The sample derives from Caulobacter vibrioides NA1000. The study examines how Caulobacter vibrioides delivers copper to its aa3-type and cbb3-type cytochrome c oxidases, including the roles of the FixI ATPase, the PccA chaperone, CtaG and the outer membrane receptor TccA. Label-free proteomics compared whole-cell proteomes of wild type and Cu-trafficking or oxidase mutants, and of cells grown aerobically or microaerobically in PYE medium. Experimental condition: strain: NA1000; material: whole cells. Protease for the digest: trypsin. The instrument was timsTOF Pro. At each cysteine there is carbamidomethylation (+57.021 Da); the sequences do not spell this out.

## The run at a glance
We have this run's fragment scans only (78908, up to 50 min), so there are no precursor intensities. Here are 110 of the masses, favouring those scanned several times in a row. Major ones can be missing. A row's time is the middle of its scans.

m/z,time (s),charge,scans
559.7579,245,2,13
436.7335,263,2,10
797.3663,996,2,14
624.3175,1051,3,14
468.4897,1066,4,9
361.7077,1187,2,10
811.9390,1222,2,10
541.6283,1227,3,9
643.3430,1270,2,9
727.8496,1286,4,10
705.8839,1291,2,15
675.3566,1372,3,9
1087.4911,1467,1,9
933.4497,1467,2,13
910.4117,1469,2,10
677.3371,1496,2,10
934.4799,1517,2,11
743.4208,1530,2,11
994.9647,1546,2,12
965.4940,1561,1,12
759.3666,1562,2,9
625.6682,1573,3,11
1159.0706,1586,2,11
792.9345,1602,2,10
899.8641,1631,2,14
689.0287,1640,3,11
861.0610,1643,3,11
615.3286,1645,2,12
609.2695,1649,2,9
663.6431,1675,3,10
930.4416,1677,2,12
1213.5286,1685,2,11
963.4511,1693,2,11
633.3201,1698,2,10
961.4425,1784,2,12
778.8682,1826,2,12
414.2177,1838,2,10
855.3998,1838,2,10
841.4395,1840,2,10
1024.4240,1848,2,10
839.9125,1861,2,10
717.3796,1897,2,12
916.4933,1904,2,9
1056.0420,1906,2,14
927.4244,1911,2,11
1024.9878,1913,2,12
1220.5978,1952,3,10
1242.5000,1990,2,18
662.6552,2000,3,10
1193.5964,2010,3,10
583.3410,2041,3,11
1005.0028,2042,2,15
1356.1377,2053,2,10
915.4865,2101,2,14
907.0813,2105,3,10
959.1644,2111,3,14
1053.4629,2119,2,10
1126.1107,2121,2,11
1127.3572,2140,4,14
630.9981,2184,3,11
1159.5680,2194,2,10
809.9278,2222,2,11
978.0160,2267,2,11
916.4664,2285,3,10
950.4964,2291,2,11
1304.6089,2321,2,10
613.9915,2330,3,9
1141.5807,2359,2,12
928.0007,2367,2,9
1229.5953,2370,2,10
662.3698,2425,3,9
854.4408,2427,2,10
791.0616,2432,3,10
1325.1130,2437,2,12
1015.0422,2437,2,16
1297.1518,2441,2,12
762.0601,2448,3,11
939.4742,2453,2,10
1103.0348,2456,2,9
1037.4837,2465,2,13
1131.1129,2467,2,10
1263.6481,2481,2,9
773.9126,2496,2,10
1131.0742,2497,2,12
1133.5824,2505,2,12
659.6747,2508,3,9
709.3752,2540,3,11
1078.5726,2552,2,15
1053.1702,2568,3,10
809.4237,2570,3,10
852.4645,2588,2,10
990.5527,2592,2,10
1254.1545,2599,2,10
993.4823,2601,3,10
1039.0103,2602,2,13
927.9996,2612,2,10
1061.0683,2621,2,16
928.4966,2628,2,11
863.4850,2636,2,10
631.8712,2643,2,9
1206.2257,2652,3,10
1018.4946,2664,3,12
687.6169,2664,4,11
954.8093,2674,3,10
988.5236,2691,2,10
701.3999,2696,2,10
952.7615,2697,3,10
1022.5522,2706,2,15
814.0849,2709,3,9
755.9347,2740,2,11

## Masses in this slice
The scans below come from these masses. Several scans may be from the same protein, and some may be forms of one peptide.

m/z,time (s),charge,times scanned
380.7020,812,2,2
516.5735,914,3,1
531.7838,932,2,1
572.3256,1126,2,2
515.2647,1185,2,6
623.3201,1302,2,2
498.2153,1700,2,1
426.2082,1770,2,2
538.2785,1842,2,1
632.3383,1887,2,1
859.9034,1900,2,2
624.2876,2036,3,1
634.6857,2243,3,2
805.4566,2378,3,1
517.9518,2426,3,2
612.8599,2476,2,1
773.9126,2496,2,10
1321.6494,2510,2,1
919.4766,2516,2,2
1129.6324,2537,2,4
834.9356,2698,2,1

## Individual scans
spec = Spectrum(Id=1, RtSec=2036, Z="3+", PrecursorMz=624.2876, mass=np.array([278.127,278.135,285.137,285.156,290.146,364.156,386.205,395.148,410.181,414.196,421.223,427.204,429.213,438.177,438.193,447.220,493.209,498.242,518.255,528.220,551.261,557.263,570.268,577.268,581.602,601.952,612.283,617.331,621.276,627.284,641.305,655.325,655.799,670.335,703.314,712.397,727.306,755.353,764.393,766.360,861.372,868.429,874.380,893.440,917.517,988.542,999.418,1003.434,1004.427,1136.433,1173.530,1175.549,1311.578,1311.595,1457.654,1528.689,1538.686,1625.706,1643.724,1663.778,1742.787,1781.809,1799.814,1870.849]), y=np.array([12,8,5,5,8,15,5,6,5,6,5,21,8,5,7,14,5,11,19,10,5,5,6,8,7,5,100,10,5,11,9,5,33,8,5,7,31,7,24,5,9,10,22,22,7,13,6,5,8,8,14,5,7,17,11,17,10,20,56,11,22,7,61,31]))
Annotated peaks:
- 290.146: y2 +DR
- 427.204: y3 +H
- 498.242: y4 +A
- 278.135: y5++ +G
- 612.283: y6 +G
- 727.306: y7 +D
- 364.156: y7++
- 874.380: y8 +F
- 1003.434: y9 +E
- 1173.530: y11 +GL
- 655.799: y12++ +H
- 1457.654: y13 +F
- 1528.689: y14 +A
- 1643.724: y15 +D
- 1742.787: y16 +V
- 581.602: y16+++
- 1799.814: y17 +G
- 414.196: b5
- 755.353: b8 +FHG
- 868.429: b9 +L
- 410.181: y3-NH3
- 493.209: y9-H2O++
- 1625.706: y15-H2O
- 1781.809: y17-H2O
- 621.276: b12-H2O++
- 386.205: a5
- 1870.849: p
- 285.137: FH internal
- 447.220: GLEF internal
First choice: AGVDAFHGLEFDGGAHDR - almost certain, 99%

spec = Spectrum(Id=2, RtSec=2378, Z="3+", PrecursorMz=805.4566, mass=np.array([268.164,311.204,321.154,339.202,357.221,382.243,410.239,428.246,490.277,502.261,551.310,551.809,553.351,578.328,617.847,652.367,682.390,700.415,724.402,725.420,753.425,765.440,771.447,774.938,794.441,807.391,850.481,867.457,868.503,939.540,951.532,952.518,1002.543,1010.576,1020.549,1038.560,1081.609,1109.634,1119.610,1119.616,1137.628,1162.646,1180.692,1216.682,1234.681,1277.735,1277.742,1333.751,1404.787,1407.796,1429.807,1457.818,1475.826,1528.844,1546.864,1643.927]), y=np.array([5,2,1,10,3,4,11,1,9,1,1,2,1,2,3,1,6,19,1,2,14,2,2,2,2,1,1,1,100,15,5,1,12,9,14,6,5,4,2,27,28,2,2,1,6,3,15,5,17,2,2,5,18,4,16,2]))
Annotated peaks:
- 490.277: y4
- 700.415: y6 +PL
- 771.447: y7 +A
- 868.503: y8 +P
- 939.540: y9 +A
- 1010.576: y10 +A
- 1081.609: y11 +A
- 1180.692: y12 +V
- 1277.735: y13 +P
- 357.221: b3 +RVT
- 553.351: b5 +PV
- 682.390: b6 +E
- 753.425: b7 +A
- 850.481: b8 +P
- 951.532: b9 +T
- 1038.560: b10 +S
- 1137.628: b11 +V
- 1234.681: b12 +P
- 617.847: b12++
- 1333.751: b13 +V
- 1404.787: b14 +A
- 1475.826: b15 +A
- 1546.864: b16 +A
- 1643.927: b17 +P
- 1020.549: b10-H2O
- 1119.616: b11-H2O
- 1216.682: b12-H2O
- 1457.818: b15-H2O
- 1528.844: b16-H2O
- 1109.634: a11
- 268.164: PVA internal
- 339.202: PVAA internal
- 410.239: PVAAA internal
First choice: RVTPVEAPTSVPVAAAPAPLPAFR - almost certain, 99%

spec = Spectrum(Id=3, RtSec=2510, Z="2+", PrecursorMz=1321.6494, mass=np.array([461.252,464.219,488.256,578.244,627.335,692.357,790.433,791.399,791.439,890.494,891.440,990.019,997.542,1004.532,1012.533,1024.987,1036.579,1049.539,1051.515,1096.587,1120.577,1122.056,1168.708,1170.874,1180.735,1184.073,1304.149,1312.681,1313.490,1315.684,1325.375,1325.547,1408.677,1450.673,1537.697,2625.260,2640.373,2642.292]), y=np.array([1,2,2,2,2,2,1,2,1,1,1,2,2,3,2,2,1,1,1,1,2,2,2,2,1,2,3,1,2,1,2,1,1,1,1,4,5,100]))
Annotated peaks:
- 790.433: y7
- 1049.539: y9 +CV
- 1120.577: y10 +A
- 1450.673: y14
- 1537.697: y15 +S
- 578.244: b5
- 891.440: b8 +VLT
- 1004.532: b9 +L
- 1408.677: b13
- 2642.292: p
First choice: LYEGDVLTLTSTN(deam)GGACVDSLNITK - highly likely, 85%

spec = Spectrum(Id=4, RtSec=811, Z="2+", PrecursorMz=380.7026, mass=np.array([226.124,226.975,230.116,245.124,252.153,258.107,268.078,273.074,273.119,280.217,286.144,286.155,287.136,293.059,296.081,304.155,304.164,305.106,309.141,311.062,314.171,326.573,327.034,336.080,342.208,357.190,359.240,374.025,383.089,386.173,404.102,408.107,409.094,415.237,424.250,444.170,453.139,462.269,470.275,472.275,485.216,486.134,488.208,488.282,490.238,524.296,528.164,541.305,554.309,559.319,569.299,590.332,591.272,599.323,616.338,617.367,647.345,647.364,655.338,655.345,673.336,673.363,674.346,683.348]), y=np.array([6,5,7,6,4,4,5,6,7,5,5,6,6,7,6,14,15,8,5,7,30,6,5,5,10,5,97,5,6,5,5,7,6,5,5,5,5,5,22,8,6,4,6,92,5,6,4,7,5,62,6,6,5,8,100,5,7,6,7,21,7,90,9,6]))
Annotated peaks:
- 359.240: y3 +LAR
- 488.282: y4 +E
- 559.319: y5 +A
- 616.338: y6 +G
- 673.363: y7 +G
- 273.119: b4
- 470.275: y4-H2O
- 541.305: y5-H2O
- 655.345: y7-H2O
- 245.124: a4
- 258.107: GAE internal
- 314.171: AEL internal
First choice: SGGAELAR - almost certain, 99%

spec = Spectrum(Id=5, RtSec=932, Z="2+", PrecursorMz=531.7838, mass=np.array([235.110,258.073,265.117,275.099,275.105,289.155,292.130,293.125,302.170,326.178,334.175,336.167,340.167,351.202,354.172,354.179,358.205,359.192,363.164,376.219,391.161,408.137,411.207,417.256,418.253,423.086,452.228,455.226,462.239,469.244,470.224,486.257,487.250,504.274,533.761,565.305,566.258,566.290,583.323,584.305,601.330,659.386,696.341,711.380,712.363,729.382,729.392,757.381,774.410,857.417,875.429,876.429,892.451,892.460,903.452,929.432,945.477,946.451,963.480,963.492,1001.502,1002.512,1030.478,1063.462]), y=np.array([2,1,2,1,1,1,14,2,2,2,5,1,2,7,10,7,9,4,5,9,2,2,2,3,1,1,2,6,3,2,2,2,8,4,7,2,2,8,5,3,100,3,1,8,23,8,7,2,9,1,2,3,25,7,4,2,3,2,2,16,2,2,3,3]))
Annotated peaks:
- 376.219: y3 +QTK
- 504.274: y4 +Q
- 601.330: y5 +P
- 729.392: y6 +Q
- 892.451: y7 +Y
- 963.492: y8 +A
- 334.175: b3 +VAY
- 462.239: b4 +Q
- 358.205: y3-H2O
- 359.192: y3-NH3
- 487.250: y4-NH3
- 583.323: y5-H2O
- 584.305: y5-NH3
- 711.380: y6-H2O
- 712.363: y6-NH3
- 875.429: y7-NH3
- 945.477: y8-H2O
- 946.451: y8-NH3
- 292.130: YQ internal
- 354.179: QPQ internal
- 363.164: AYQ internal
- 455.226: PQQT internal
First choice: VAYQPQQTK - almost certain, 99%

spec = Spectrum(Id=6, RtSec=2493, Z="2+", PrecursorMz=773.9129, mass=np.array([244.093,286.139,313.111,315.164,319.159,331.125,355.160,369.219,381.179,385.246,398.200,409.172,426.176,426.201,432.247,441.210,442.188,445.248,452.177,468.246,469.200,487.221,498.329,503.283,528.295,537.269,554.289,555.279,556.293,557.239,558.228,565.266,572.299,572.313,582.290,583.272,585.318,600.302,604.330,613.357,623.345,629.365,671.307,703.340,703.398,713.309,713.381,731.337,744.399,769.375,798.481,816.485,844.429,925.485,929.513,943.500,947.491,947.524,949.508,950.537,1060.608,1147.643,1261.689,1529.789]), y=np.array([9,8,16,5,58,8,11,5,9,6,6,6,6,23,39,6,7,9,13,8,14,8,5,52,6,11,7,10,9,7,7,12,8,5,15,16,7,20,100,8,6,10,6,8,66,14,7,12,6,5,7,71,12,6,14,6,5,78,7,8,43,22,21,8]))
Annotated peaks: none made
First choice: unknown

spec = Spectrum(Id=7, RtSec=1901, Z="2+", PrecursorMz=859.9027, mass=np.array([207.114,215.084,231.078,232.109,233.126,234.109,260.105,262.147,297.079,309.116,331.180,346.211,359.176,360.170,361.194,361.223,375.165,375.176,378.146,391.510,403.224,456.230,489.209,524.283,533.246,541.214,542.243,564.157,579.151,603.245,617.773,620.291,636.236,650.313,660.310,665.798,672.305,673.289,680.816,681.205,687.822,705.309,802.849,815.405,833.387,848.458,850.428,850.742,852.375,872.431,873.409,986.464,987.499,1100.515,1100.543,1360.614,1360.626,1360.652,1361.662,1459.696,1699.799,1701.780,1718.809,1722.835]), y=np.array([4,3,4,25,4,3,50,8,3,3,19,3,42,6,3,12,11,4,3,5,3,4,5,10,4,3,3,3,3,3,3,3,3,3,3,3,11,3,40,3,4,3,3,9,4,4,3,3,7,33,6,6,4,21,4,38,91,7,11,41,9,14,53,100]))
Annotated peaks:
- 262.147: y2 +SR
- 361.223: y3 +V
- 524.283: y4 +Y
- 815.405: y7 +GYA
- 872.431: y8 +G
- 986.464: y9 +N
- 1100.515: y10 +N
- 1360.626: y12 +PY
- 680.816: y12++
- 1459.696: y13 +V
- 260.105: b2 +CV
- 359.176: b3 +V
- 456.230: b4 +P
- 542.243: y10-NH3++
- 672.305: y12-NH3++
- 232.109: a2
- 331.180: a3
- 375.165: PYN internal
- 489.209: PYNN internal
First choice: CVVPYNNGGYAYVSR - almost certain, 99%

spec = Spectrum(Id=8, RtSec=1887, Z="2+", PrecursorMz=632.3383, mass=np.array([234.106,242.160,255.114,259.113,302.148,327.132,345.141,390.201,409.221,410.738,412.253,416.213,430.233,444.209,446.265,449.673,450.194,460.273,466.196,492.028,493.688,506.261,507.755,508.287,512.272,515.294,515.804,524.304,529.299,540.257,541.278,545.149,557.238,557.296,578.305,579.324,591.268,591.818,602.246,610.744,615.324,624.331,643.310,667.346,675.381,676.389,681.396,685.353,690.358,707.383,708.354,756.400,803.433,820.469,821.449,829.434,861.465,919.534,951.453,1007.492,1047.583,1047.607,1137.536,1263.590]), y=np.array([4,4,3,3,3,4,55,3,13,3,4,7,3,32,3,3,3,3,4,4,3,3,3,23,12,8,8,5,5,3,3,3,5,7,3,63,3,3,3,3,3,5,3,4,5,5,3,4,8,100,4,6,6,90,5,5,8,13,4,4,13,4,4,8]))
Annotated peaks:
- 409.221: y3 +AYR
- 508.287: y4 +V
- 579.324: y5 +A
- 707.383: y6 +Q
- 820.469: y7 +L
- 410.738: y7++
- 919.534: y8 +V
- 460.273: y8++
- 1047.583: y9 +Q
- 524.304: y9++
- 345.141: b3 +SEQ
- 444.209: b4 +V
- 557.296: b5 +L
- 685.353: b6 +Q
- 756.400: b7 +A
- 690.358: y6-NH3
- 803.433: y7-NH3
- 327.132: b3-H2O
- 667.346: b6-H2O
- 416.213: a4
- 529.299: a5
- 412.253: VLQA internal
First choice: SEQVLQAVAYR - almost certain, 99%

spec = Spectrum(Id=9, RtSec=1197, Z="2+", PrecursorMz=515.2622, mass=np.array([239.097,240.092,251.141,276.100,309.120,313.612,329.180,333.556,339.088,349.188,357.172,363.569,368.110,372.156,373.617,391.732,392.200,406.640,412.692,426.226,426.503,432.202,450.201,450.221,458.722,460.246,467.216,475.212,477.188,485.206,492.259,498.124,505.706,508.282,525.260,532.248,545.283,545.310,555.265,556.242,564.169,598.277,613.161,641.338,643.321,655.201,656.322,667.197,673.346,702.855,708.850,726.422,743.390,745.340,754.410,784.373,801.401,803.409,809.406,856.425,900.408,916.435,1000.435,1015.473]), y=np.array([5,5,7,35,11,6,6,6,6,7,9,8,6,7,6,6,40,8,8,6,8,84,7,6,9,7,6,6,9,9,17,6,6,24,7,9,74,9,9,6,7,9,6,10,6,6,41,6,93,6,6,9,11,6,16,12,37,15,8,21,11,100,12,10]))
Annotated peaks:
- 276.100: y2 +PC
- 432.202: y3 +R
- 545.283: y4 +I
- 673.346: y5 +Q
- 801.401: y6 +Q
- 916.435: y7 +D
- 458.722: y7++
- 357.172: b3 +IDQ
- 754.410: b6 +QIR
- 656.322: y5-NH3
- 784.373: y6-NH3
- 450.201: y7-NH3++
- 467.216: b4-H2O
- 329.180: a3
- 726.422: a6
First choice: IDQQIRPC - almost certain, 99%

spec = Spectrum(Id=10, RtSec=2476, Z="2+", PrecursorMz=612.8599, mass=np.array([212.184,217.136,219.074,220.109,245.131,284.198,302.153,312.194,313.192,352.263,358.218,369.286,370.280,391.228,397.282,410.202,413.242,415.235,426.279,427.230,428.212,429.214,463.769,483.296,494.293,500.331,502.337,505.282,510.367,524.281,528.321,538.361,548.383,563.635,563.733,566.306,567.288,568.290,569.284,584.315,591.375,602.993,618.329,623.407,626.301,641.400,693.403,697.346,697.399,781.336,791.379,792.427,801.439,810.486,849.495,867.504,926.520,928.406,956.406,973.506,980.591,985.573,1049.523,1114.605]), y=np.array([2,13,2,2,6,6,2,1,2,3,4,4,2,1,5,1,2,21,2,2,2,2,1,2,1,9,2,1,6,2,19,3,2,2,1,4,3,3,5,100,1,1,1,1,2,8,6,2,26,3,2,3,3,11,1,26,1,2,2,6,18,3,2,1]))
Annotated peaks:
- 584.315: y6
- 697.399: y7 +L
- 810.486: y8 +L
- 867.504: y9 +G
- 980.591: y10 +L
- 245.131: b2 +MI
- 358.218: b3 +L
- 415.235: b4 +G
- 528.321: b5 +L
- 641.400: b6 +L
- 566.306: y6-H2O
- 567.288: y6-NH3
- 849.495: y9-H2O
- 623.407: b6-H2O
- 217.136: a2
- 284.198: ILG internal
- 397.282: ILGL internal
- 410.202: PPSAG internal
First choice: MILGLLPPSAGR - highly likely, 90%

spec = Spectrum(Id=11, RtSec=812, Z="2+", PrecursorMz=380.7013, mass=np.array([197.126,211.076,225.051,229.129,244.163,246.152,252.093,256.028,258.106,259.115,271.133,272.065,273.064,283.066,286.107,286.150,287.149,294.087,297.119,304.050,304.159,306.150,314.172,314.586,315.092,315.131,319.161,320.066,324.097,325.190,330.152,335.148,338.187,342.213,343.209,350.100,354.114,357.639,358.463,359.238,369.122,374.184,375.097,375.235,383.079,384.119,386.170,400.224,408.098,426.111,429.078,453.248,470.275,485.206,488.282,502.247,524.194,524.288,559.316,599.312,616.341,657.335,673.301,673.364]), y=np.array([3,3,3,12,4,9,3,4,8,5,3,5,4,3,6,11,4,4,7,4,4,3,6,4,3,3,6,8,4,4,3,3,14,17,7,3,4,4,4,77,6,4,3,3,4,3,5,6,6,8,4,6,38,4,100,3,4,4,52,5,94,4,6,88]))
Same precursor as scan 4 and at about the same time. The peaks in common include that scan's y3, y4, y5, y6 and y7.
Annotated peaks:
- 246.152: y2 +AR
- 359.238: y3 +L
- 488.282: y4 +E
- 559.316: y5 +A
- 616.341: y6 +G
- 673.364: y7 +G
- 229.129: y2-NH3
- 342.213: y3-NH3
- 470.275: y4-H2O
- 599.312: y6-NH3
- 258.106: GAE internal
- 314.172: AEL internal
- 315.131: GGAE internal
First choice: SGGAELAR - almost certain, 99%

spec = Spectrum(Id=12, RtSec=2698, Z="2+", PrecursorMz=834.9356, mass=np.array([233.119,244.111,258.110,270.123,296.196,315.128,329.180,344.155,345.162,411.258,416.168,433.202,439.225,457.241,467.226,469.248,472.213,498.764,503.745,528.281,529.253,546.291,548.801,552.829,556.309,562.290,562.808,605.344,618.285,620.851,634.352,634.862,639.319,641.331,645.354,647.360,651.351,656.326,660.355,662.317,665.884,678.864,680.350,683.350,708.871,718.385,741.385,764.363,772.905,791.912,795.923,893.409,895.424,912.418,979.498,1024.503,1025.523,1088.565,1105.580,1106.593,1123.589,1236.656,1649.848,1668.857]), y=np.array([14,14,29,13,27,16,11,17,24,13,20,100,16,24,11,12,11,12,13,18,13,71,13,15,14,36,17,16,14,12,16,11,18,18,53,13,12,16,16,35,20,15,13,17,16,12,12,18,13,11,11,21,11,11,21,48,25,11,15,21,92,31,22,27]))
Annotated peaks:
- 433.202: y5
- 546.291: y6 +L
- 645.354: y7 +V
- 764.363: b7
- 1024.503: b9 +FI
- 1123.589: b10 +V
- 562.290: b10++
- 1236.656: b11 +L
- 258.110: y3-NH3
- 315.128: y4-NH3
- 528.281: y6-H2O
- 529.253: y6-NH3
- 893.409: b8-H2O
- 503.745: b9-H2O++
- 660.355: b12-H2O++
- 1668.857: p
- 329.180: LTGG internal
- 344.155: TGGQ internal
- 467.226: TLHD internal
First choice: EPTLHDAFIVLTGGQA - highly likely, 90%

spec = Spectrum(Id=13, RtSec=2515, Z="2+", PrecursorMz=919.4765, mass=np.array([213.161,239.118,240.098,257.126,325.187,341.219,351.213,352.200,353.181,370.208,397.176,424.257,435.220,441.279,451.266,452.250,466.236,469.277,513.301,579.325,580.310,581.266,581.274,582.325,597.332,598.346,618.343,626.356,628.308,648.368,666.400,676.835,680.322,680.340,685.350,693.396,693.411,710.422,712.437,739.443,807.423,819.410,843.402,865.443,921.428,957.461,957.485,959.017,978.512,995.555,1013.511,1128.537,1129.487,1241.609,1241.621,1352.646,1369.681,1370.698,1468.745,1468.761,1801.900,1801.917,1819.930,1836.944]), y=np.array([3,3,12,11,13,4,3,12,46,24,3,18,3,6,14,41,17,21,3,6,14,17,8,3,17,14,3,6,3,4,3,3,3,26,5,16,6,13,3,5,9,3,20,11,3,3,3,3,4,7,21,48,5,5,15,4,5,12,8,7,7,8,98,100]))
Annotated peaks:
- 466.236: y4
- 581.266: y5 +D
- 680.340: y6 +V
- 843.402: y7 +Y
- 1013.511: y9 +GL
- 1128.537: y10 +D
- 1241.621: y11 +I
- 1369.681: y12 +Q
- 685.350: y12++
- 1468.745: y13 +V
- 257.126: b2 +QQ
- 370.208: b3 +L
- 469.277: b4 +V
- 597.332: b5 +Q
- 710.422: b6 +I
- 995.555: b9 +DGL
- 1352.646: y12-NH3
- 676.835: y12-NH3++
- 239.118: b2-H2O
- 240.098: b2-NH3
- 352.200: b3-H2O
- 353.181: b3-NH3
- 451.266: b4-H2O
- 452.250: b4-NH3
- 579.325: b5-H2O
- 580.310: b5-NH3
- 693.396: b6-NH3
- 865.443: b8-NH3
- 213.161: LV internal
- 341.219: QLV internal
First choice: QQLVQIDGLYVDGFSR - almost certain, 99%

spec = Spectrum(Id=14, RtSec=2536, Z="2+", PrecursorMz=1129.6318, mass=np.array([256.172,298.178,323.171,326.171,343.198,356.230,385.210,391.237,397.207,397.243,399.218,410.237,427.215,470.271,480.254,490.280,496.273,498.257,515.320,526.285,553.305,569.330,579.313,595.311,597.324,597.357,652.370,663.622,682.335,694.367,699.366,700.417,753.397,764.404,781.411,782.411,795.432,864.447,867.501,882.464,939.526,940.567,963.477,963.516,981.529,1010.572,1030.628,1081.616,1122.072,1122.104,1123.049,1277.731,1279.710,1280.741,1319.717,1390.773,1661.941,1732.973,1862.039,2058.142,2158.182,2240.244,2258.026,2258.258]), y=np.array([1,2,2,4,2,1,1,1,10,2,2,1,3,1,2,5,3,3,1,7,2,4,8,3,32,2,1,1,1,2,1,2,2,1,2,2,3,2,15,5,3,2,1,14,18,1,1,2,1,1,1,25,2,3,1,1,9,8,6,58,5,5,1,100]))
Against scan 2, the neutral mass is about 156.10 Da lighter. Recurring here: scan 2's y4, y6, y9, y10, y11 and y13. Moved by the same mass: that scan's b5 to 397.243 (b4 here), b6 to 526.285 (b5 here), b7 to 597.324 (b6 here), b8 to 694.367 (b7 here), b9 to 795.432 (b8 here).
Annotated peaks:
- 490.280: y4
- 700.417: y6 +PL
- 939.526: y9 +APA
- 1010.572: y10 +A
- 1081.616: y11 +A
- 1277.731: y13 +PV
- 1661.941: y17
- 1732.973: y18 +A
- 1862.039: y19 +E
- 2058.142: y21 +PV
- 298.178: b3 +VTP
- 397.243: b4 +V
- 526.285: b5 +E
- 597.324: b6 +A
- 694.367: b7 +P
- 795.432: b8 +T
- 882.464: b9 +S
- 981.529: b10 +V
- 1319.717: b14
- 1390.773: b15 +A
- 579.313: b6-H2O
- 864.447: b9-H2O
- 963.516: b10-H2O
- 569.330: a6
- 2258.258: p
- 326.171: PVE internal
- 385.210: PTSV internal
- 397.207: PVEA internal
- 410.237: PVAAA internal
- 595.311: PVEAPT internal
First choice: VTPVEAPTSVPVAAAPAPLPAFR - almost certain, 99%

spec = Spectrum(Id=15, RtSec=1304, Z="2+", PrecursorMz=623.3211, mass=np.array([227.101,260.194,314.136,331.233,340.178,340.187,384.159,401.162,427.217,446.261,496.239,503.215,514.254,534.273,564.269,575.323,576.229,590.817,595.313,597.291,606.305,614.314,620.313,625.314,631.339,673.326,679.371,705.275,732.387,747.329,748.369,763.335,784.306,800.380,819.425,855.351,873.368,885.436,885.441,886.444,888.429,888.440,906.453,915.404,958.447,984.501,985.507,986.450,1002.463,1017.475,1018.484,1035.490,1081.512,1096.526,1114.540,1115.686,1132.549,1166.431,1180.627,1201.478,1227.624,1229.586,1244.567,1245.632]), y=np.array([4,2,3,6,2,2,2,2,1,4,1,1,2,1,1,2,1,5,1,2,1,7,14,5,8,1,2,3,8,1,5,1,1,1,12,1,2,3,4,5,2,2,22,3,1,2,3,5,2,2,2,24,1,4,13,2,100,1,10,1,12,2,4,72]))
Annotated peaks:
- 260.194: y2 +LK
- 331.233: y3 +A
- 446.261: y4 +D
- 631.339: y6 +GQ
- 732.387: y7 +T
- 819.425: y8 +S
- 906.453: y9 +S
- 1035.490: y10 +E
- 1132.549: y11 +P
- 340.187: b3 +LPE
- 427.217: b4 +S
- 514.254: b5 +S
- 800.380: b8 +TGQ
- 915.404: b9 +D
- 986.450: b10 +A
- 888.440: y9-H2O
- 1017.475: y10-H2O
- 1018.484: y10-NH3
- 1114.540: y11-H2O
- 496.239: b5-H2O
- 597.291: b6-H2O
- 1081.512: b11-H2O
- 958.447: a10
- 614.314: p-H2O++
- 1245.632: p
- 227.101: PE internal
- 314.136: PES internal
First choice: LPESSTGQDALK - almost certain, 99%
Probably mixed in: IM(ox)VHQPSGGFR (2+), giving y6 620.313, b5 625.314, y7 748.369, y8 885.436, y9 984.501

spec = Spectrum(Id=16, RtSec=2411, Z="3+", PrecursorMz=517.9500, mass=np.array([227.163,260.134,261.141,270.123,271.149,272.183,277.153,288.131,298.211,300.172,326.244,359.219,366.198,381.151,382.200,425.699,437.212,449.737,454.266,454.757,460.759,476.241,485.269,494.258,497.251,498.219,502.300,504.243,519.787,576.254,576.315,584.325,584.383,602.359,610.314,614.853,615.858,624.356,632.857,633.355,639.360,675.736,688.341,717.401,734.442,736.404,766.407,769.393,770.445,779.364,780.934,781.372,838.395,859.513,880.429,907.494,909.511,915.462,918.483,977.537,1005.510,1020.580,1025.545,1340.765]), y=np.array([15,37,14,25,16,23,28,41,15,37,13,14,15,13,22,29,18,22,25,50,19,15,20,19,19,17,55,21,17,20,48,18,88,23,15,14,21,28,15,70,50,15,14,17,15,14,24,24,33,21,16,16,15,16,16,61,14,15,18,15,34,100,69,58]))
Annotated peaks:
- 584.383: y6
- 770.445: y8 +DA
- 907.494: y9 +H
- 1020.580: y10 +I
- 576.315: y11++ +M
- 632.857: y12++ +L
- 288.131: b2 +TW
- 624.356: y12-NH3++
- 270.123: b2-H2O
- 504.243: b9-H2O++
- 381.151: HDAG internal
- 437.212: IHDA internal
First choice: TWLMIHDAGPLGLK - highly likely, 90%
Probably mixed in: VLIALQYIHGIGQK (3+), giving b3 326.244, y5 502.300, y6 639.360, y12 1340.765

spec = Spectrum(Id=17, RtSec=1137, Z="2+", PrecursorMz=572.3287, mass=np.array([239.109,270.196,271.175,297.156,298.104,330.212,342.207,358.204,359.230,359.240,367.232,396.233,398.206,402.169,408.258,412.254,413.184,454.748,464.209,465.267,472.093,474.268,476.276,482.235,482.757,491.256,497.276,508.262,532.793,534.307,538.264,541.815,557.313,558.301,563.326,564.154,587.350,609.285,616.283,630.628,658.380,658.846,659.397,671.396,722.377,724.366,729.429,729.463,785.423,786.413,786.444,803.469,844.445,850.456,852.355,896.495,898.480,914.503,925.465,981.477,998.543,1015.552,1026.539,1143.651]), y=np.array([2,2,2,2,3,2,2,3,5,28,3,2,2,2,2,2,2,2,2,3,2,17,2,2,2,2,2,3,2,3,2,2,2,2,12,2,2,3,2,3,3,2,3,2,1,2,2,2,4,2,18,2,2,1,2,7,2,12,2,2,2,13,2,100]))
Annotated peaks:
- 359.240: y3 +ALR
- 474.268: y4 +N(deam)
- 587.350: y5 +I
- 658.380: y6 +A
- 729.429: y7 +A
- 786.444: y8 +G
- 914.503: y9 +Q
- 1015.552: y10 +T
- 358.204: b3 +KTQ
- 557.313: b6 +GAA
- 785.423: b8 +IN(deam)
- 271.175: y2-NH3
- 998.543: y10-NH3
- 398.206: b4-NH3
- 476.276: b10-H2O++
- 330.212: a3
- 563.326: p-H2O++
- 1143.651: p
First choice: KTQGAAIN(deam)ALR - almost certain, 99%

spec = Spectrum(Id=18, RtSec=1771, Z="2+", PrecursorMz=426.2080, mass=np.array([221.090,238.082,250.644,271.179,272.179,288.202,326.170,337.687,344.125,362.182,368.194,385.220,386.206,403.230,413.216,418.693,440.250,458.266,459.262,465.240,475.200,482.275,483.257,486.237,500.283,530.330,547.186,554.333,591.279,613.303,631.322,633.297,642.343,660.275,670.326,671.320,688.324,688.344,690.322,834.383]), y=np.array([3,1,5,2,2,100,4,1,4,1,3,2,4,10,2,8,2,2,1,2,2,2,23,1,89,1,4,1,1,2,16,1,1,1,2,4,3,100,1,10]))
Annotated peaks:
- 288.202: y2 +LR
- 403.230: y3 +D
- 500.283: y4 +P
- 250.644: y4++
- 631.322: y5 +M
- 688.344: y6 +G
- 221.090: b2 +YG
- 271.179: y2-NH3
- 385.220: y3-H2O
- 386.206: y3-NH3
- 482.275: y4-H2O
- 483.257: y4-NH3
- 670.326: y6-H2O
- 671.320: y6-NH3
- 326.170: PDL internal
- 344.125: MPD internal
First choice: YGMPDLR - almost certain, 99%

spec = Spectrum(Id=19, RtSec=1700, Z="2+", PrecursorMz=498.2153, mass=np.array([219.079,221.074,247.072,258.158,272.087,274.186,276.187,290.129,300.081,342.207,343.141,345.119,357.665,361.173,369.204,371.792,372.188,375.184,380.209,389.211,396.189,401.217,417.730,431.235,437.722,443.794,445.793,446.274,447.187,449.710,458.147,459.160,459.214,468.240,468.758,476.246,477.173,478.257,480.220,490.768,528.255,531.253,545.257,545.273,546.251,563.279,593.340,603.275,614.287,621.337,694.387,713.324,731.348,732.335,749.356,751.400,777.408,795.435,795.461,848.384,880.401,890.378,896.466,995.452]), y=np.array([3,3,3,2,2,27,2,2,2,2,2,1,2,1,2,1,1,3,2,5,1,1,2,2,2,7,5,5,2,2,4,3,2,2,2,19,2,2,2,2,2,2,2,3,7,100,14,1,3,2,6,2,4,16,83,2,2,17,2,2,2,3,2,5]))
Annotated peaks:
- 274.186: y2 +VR
- 389.211: y3 +D
- 476.246: y4 +S
- 563.279: y5 +S
- 749.356: y6 +W
- 375.184: y6++
- 880.401: y7 +M
- 247.072: b2 +DM
- 372.188: y3-NH3
- 459.214: y4-NH3
- 545.273: y5-H2O
- 546.251: y5-NH3
- 731.348: y6-H2O
- 732.335: y6-NH3
- 219.079: a2
First choice: DMWSSDVR - almost certain, 99%

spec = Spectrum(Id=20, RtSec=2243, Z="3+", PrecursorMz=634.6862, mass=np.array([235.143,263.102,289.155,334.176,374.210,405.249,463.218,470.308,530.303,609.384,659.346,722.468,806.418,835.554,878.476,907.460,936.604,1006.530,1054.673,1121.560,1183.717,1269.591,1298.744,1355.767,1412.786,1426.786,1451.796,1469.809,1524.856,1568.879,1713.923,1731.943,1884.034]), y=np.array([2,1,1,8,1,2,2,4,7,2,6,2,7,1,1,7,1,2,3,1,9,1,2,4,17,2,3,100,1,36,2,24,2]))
Annotated peaks:
- 470.308: y4
- 1054.673: y9
- 1183.717: y10 +E
- 1298.744: y11 +D
- 1355.767: y12 +G
- 1412.786: y13 +G
- 1469.809: y14 +G
- 1568.879: y15 +V
- 1731.943: y16 +Y
- 334.176: b3 +GIY
- 609.384: y5-NH3
- 722.468: y6-NH3
- 835.554: y7-NH3
- 936.604: y8-NH3
- 1451.796: y14-H2O
- 1713.923: y16-H2O
- 806.418: b16-NH3++
First choice: GIYVGGGDETTLLRPVVR - almost certain, 99%
Probably mixed in: FDVTFEGVAGAR (2+), giving b2 263.102, b4 463.218, y6 530.303, y7 659.346, y9 907.460, y10 1006.530, y11 1121.560

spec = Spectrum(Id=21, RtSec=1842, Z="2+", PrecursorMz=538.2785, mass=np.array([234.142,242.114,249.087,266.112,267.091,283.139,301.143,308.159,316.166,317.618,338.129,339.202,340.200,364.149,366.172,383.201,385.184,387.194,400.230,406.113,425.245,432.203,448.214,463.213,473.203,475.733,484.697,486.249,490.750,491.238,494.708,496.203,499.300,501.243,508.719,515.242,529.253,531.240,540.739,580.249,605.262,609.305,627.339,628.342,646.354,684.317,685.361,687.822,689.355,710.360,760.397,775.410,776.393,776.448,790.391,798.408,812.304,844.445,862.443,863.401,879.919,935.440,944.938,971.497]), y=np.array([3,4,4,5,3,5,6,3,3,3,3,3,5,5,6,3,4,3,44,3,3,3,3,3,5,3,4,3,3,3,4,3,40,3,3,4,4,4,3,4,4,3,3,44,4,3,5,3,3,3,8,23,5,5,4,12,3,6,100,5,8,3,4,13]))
Annotated peaks:
- 400.230: y4
- 499.300: y5 +V
- 628.342: y6 +E
- 775.410: y7 +F
- 862.443: y8 +S
- 383.201: y4-NH3
- 283.139: b3-H2O
- 364.149: SFE internal
First choice: NVSFEVPAGR - almost certain, 99%

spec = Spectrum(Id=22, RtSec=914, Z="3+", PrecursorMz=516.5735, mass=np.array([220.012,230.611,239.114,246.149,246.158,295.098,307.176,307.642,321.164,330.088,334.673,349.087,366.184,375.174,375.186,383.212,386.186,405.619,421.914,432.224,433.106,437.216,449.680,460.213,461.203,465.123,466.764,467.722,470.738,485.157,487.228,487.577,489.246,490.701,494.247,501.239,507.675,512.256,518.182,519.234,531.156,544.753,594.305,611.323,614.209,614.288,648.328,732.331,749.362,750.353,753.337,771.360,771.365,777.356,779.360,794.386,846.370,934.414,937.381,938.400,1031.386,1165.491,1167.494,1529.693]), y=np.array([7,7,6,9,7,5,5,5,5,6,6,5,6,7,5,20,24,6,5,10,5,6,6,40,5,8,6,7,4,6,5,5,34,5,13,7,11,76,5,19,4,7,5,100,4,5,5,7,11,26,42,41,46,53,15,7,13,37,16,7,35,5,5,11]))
Annotated peaks:
- 246.158: y2 +AR
- 383.212: y3 +H
- 512.256: y4 +E
- 611.323: y5 +V
- 771.360: y6 +C
- 386.186: y6++
- 934.414: y7 +Y
- 467.722: y7++
- 544.753: y9++ +GP
- 460.213: b4
- 230.611: b4++
- 614.288: b6 +GP
- 777.356: b7 +Y
- 937.381: b8 +C
- 1165.491: b10 +VE
- 366.184: y3-NH3
- 494.247: y4-H2O
- 594.305: y5-NH3
- 753.337: y6-H2O
- 749.362: a7
- 437.216: VEHA internal
First choice: RSSEGPYCVEHAR - almost certain, 99%

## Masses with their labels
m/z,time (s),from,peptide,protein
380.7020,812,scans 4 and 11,SGGAELAR,gcrA
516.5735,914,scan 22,RSSEGPYCVEHAR,gcrA
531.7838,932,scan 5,VAYQPQQTK,gcrA
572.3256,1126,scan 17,KTQGAAIN(deam)ALR,pheS
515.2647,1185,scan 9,IDQQIRPC,stpB
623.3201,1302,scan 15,LPESSTGQDALK,ABC transporter ATP-binding protein (A0A0H3CC83)
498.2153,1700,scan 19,DMWSSDVR,pheS
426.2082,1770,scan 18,YGMPDLR,pheS
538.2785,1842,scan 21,NVSFEVPAGR,ABC transporter ATP-binding protein (A0A0H3CC83)
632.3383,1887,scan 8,SEQVLQAVAYR,DUF2336 domain-containing protein (A0A0H3CC06)
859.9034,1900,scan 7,CVVPYNNGGYAYVSR,stpB
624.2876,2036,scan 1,AGVDAFHGLEFDGGAHDR,DUF2336 domain-containing protein (A0A0H3CC06)
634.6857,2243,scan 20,GIYVGGGDETTLLRPVVR,stpB
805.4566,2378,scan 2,RVTPVEAPTSVPVAAAPAPLPAFR,gcrA
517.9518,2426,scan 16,TWLMIHDAGPLGLK,DUF2336 domain-containing protein (A0A0H3CC06)
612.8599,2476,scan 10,MILGLLPPSAGR,ABC transporter ATP-binding protein (A0A0H3CC83)
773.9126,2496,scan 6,no label,-
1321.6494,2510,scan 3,LYEGDVLTLTSTN(deam)GGACVDSLNITK,stpB
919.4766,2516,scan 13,QQLVQIDGLYVDGFSR,stpB
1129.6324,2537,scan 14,VTPVEAPTSVPVAAAPAPLPAFR,gcrA
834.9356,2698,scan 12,EPTLHDAFIVLTGGQA,ABC transporter ATP-binding protein (A0A0H3CC83)

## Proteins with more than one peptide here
- Scans 1, 8 and 16: 3 peptides of DUF2336 domain-containing protein (CCNA_02408, A0A0H3CC06). These scans cover residues 173-183, 287-300 and 318-335 of its 377 residues.
- Scans 2, 4, 5, 11, 14 and 22: 5 peptides of Cell cycle regulatory protein GcrA (gcrA, A0A0H3C9J4). These scans cover residues 78-101, 136-157 and 160-167 of its 173 residues.
- Scans 3, 7, 9, 13 and 20: 5 peptides of Stalk cross-band protein StpB (stpB, A0A0H3CAY8). These scans cover residues 35-42, 76-90, 109-133 and 294-327 of its 474 residues.
- Scans 10, 12, 15 and 21: 4 peptides of ABC transporter ATP-binding protein (CCNA_03408, A0A0H3CC83). These scans cover residues 22-31, 49-60, 263-274 and 290-305 of its 305 residues.
- Scans 17, 18 and 19: 3 peptides of Phenylalanine--tRNA ligase alpha subunit (pheS, B8H307). These scans cover residues 54-64 and 323-337 of its 357 residues.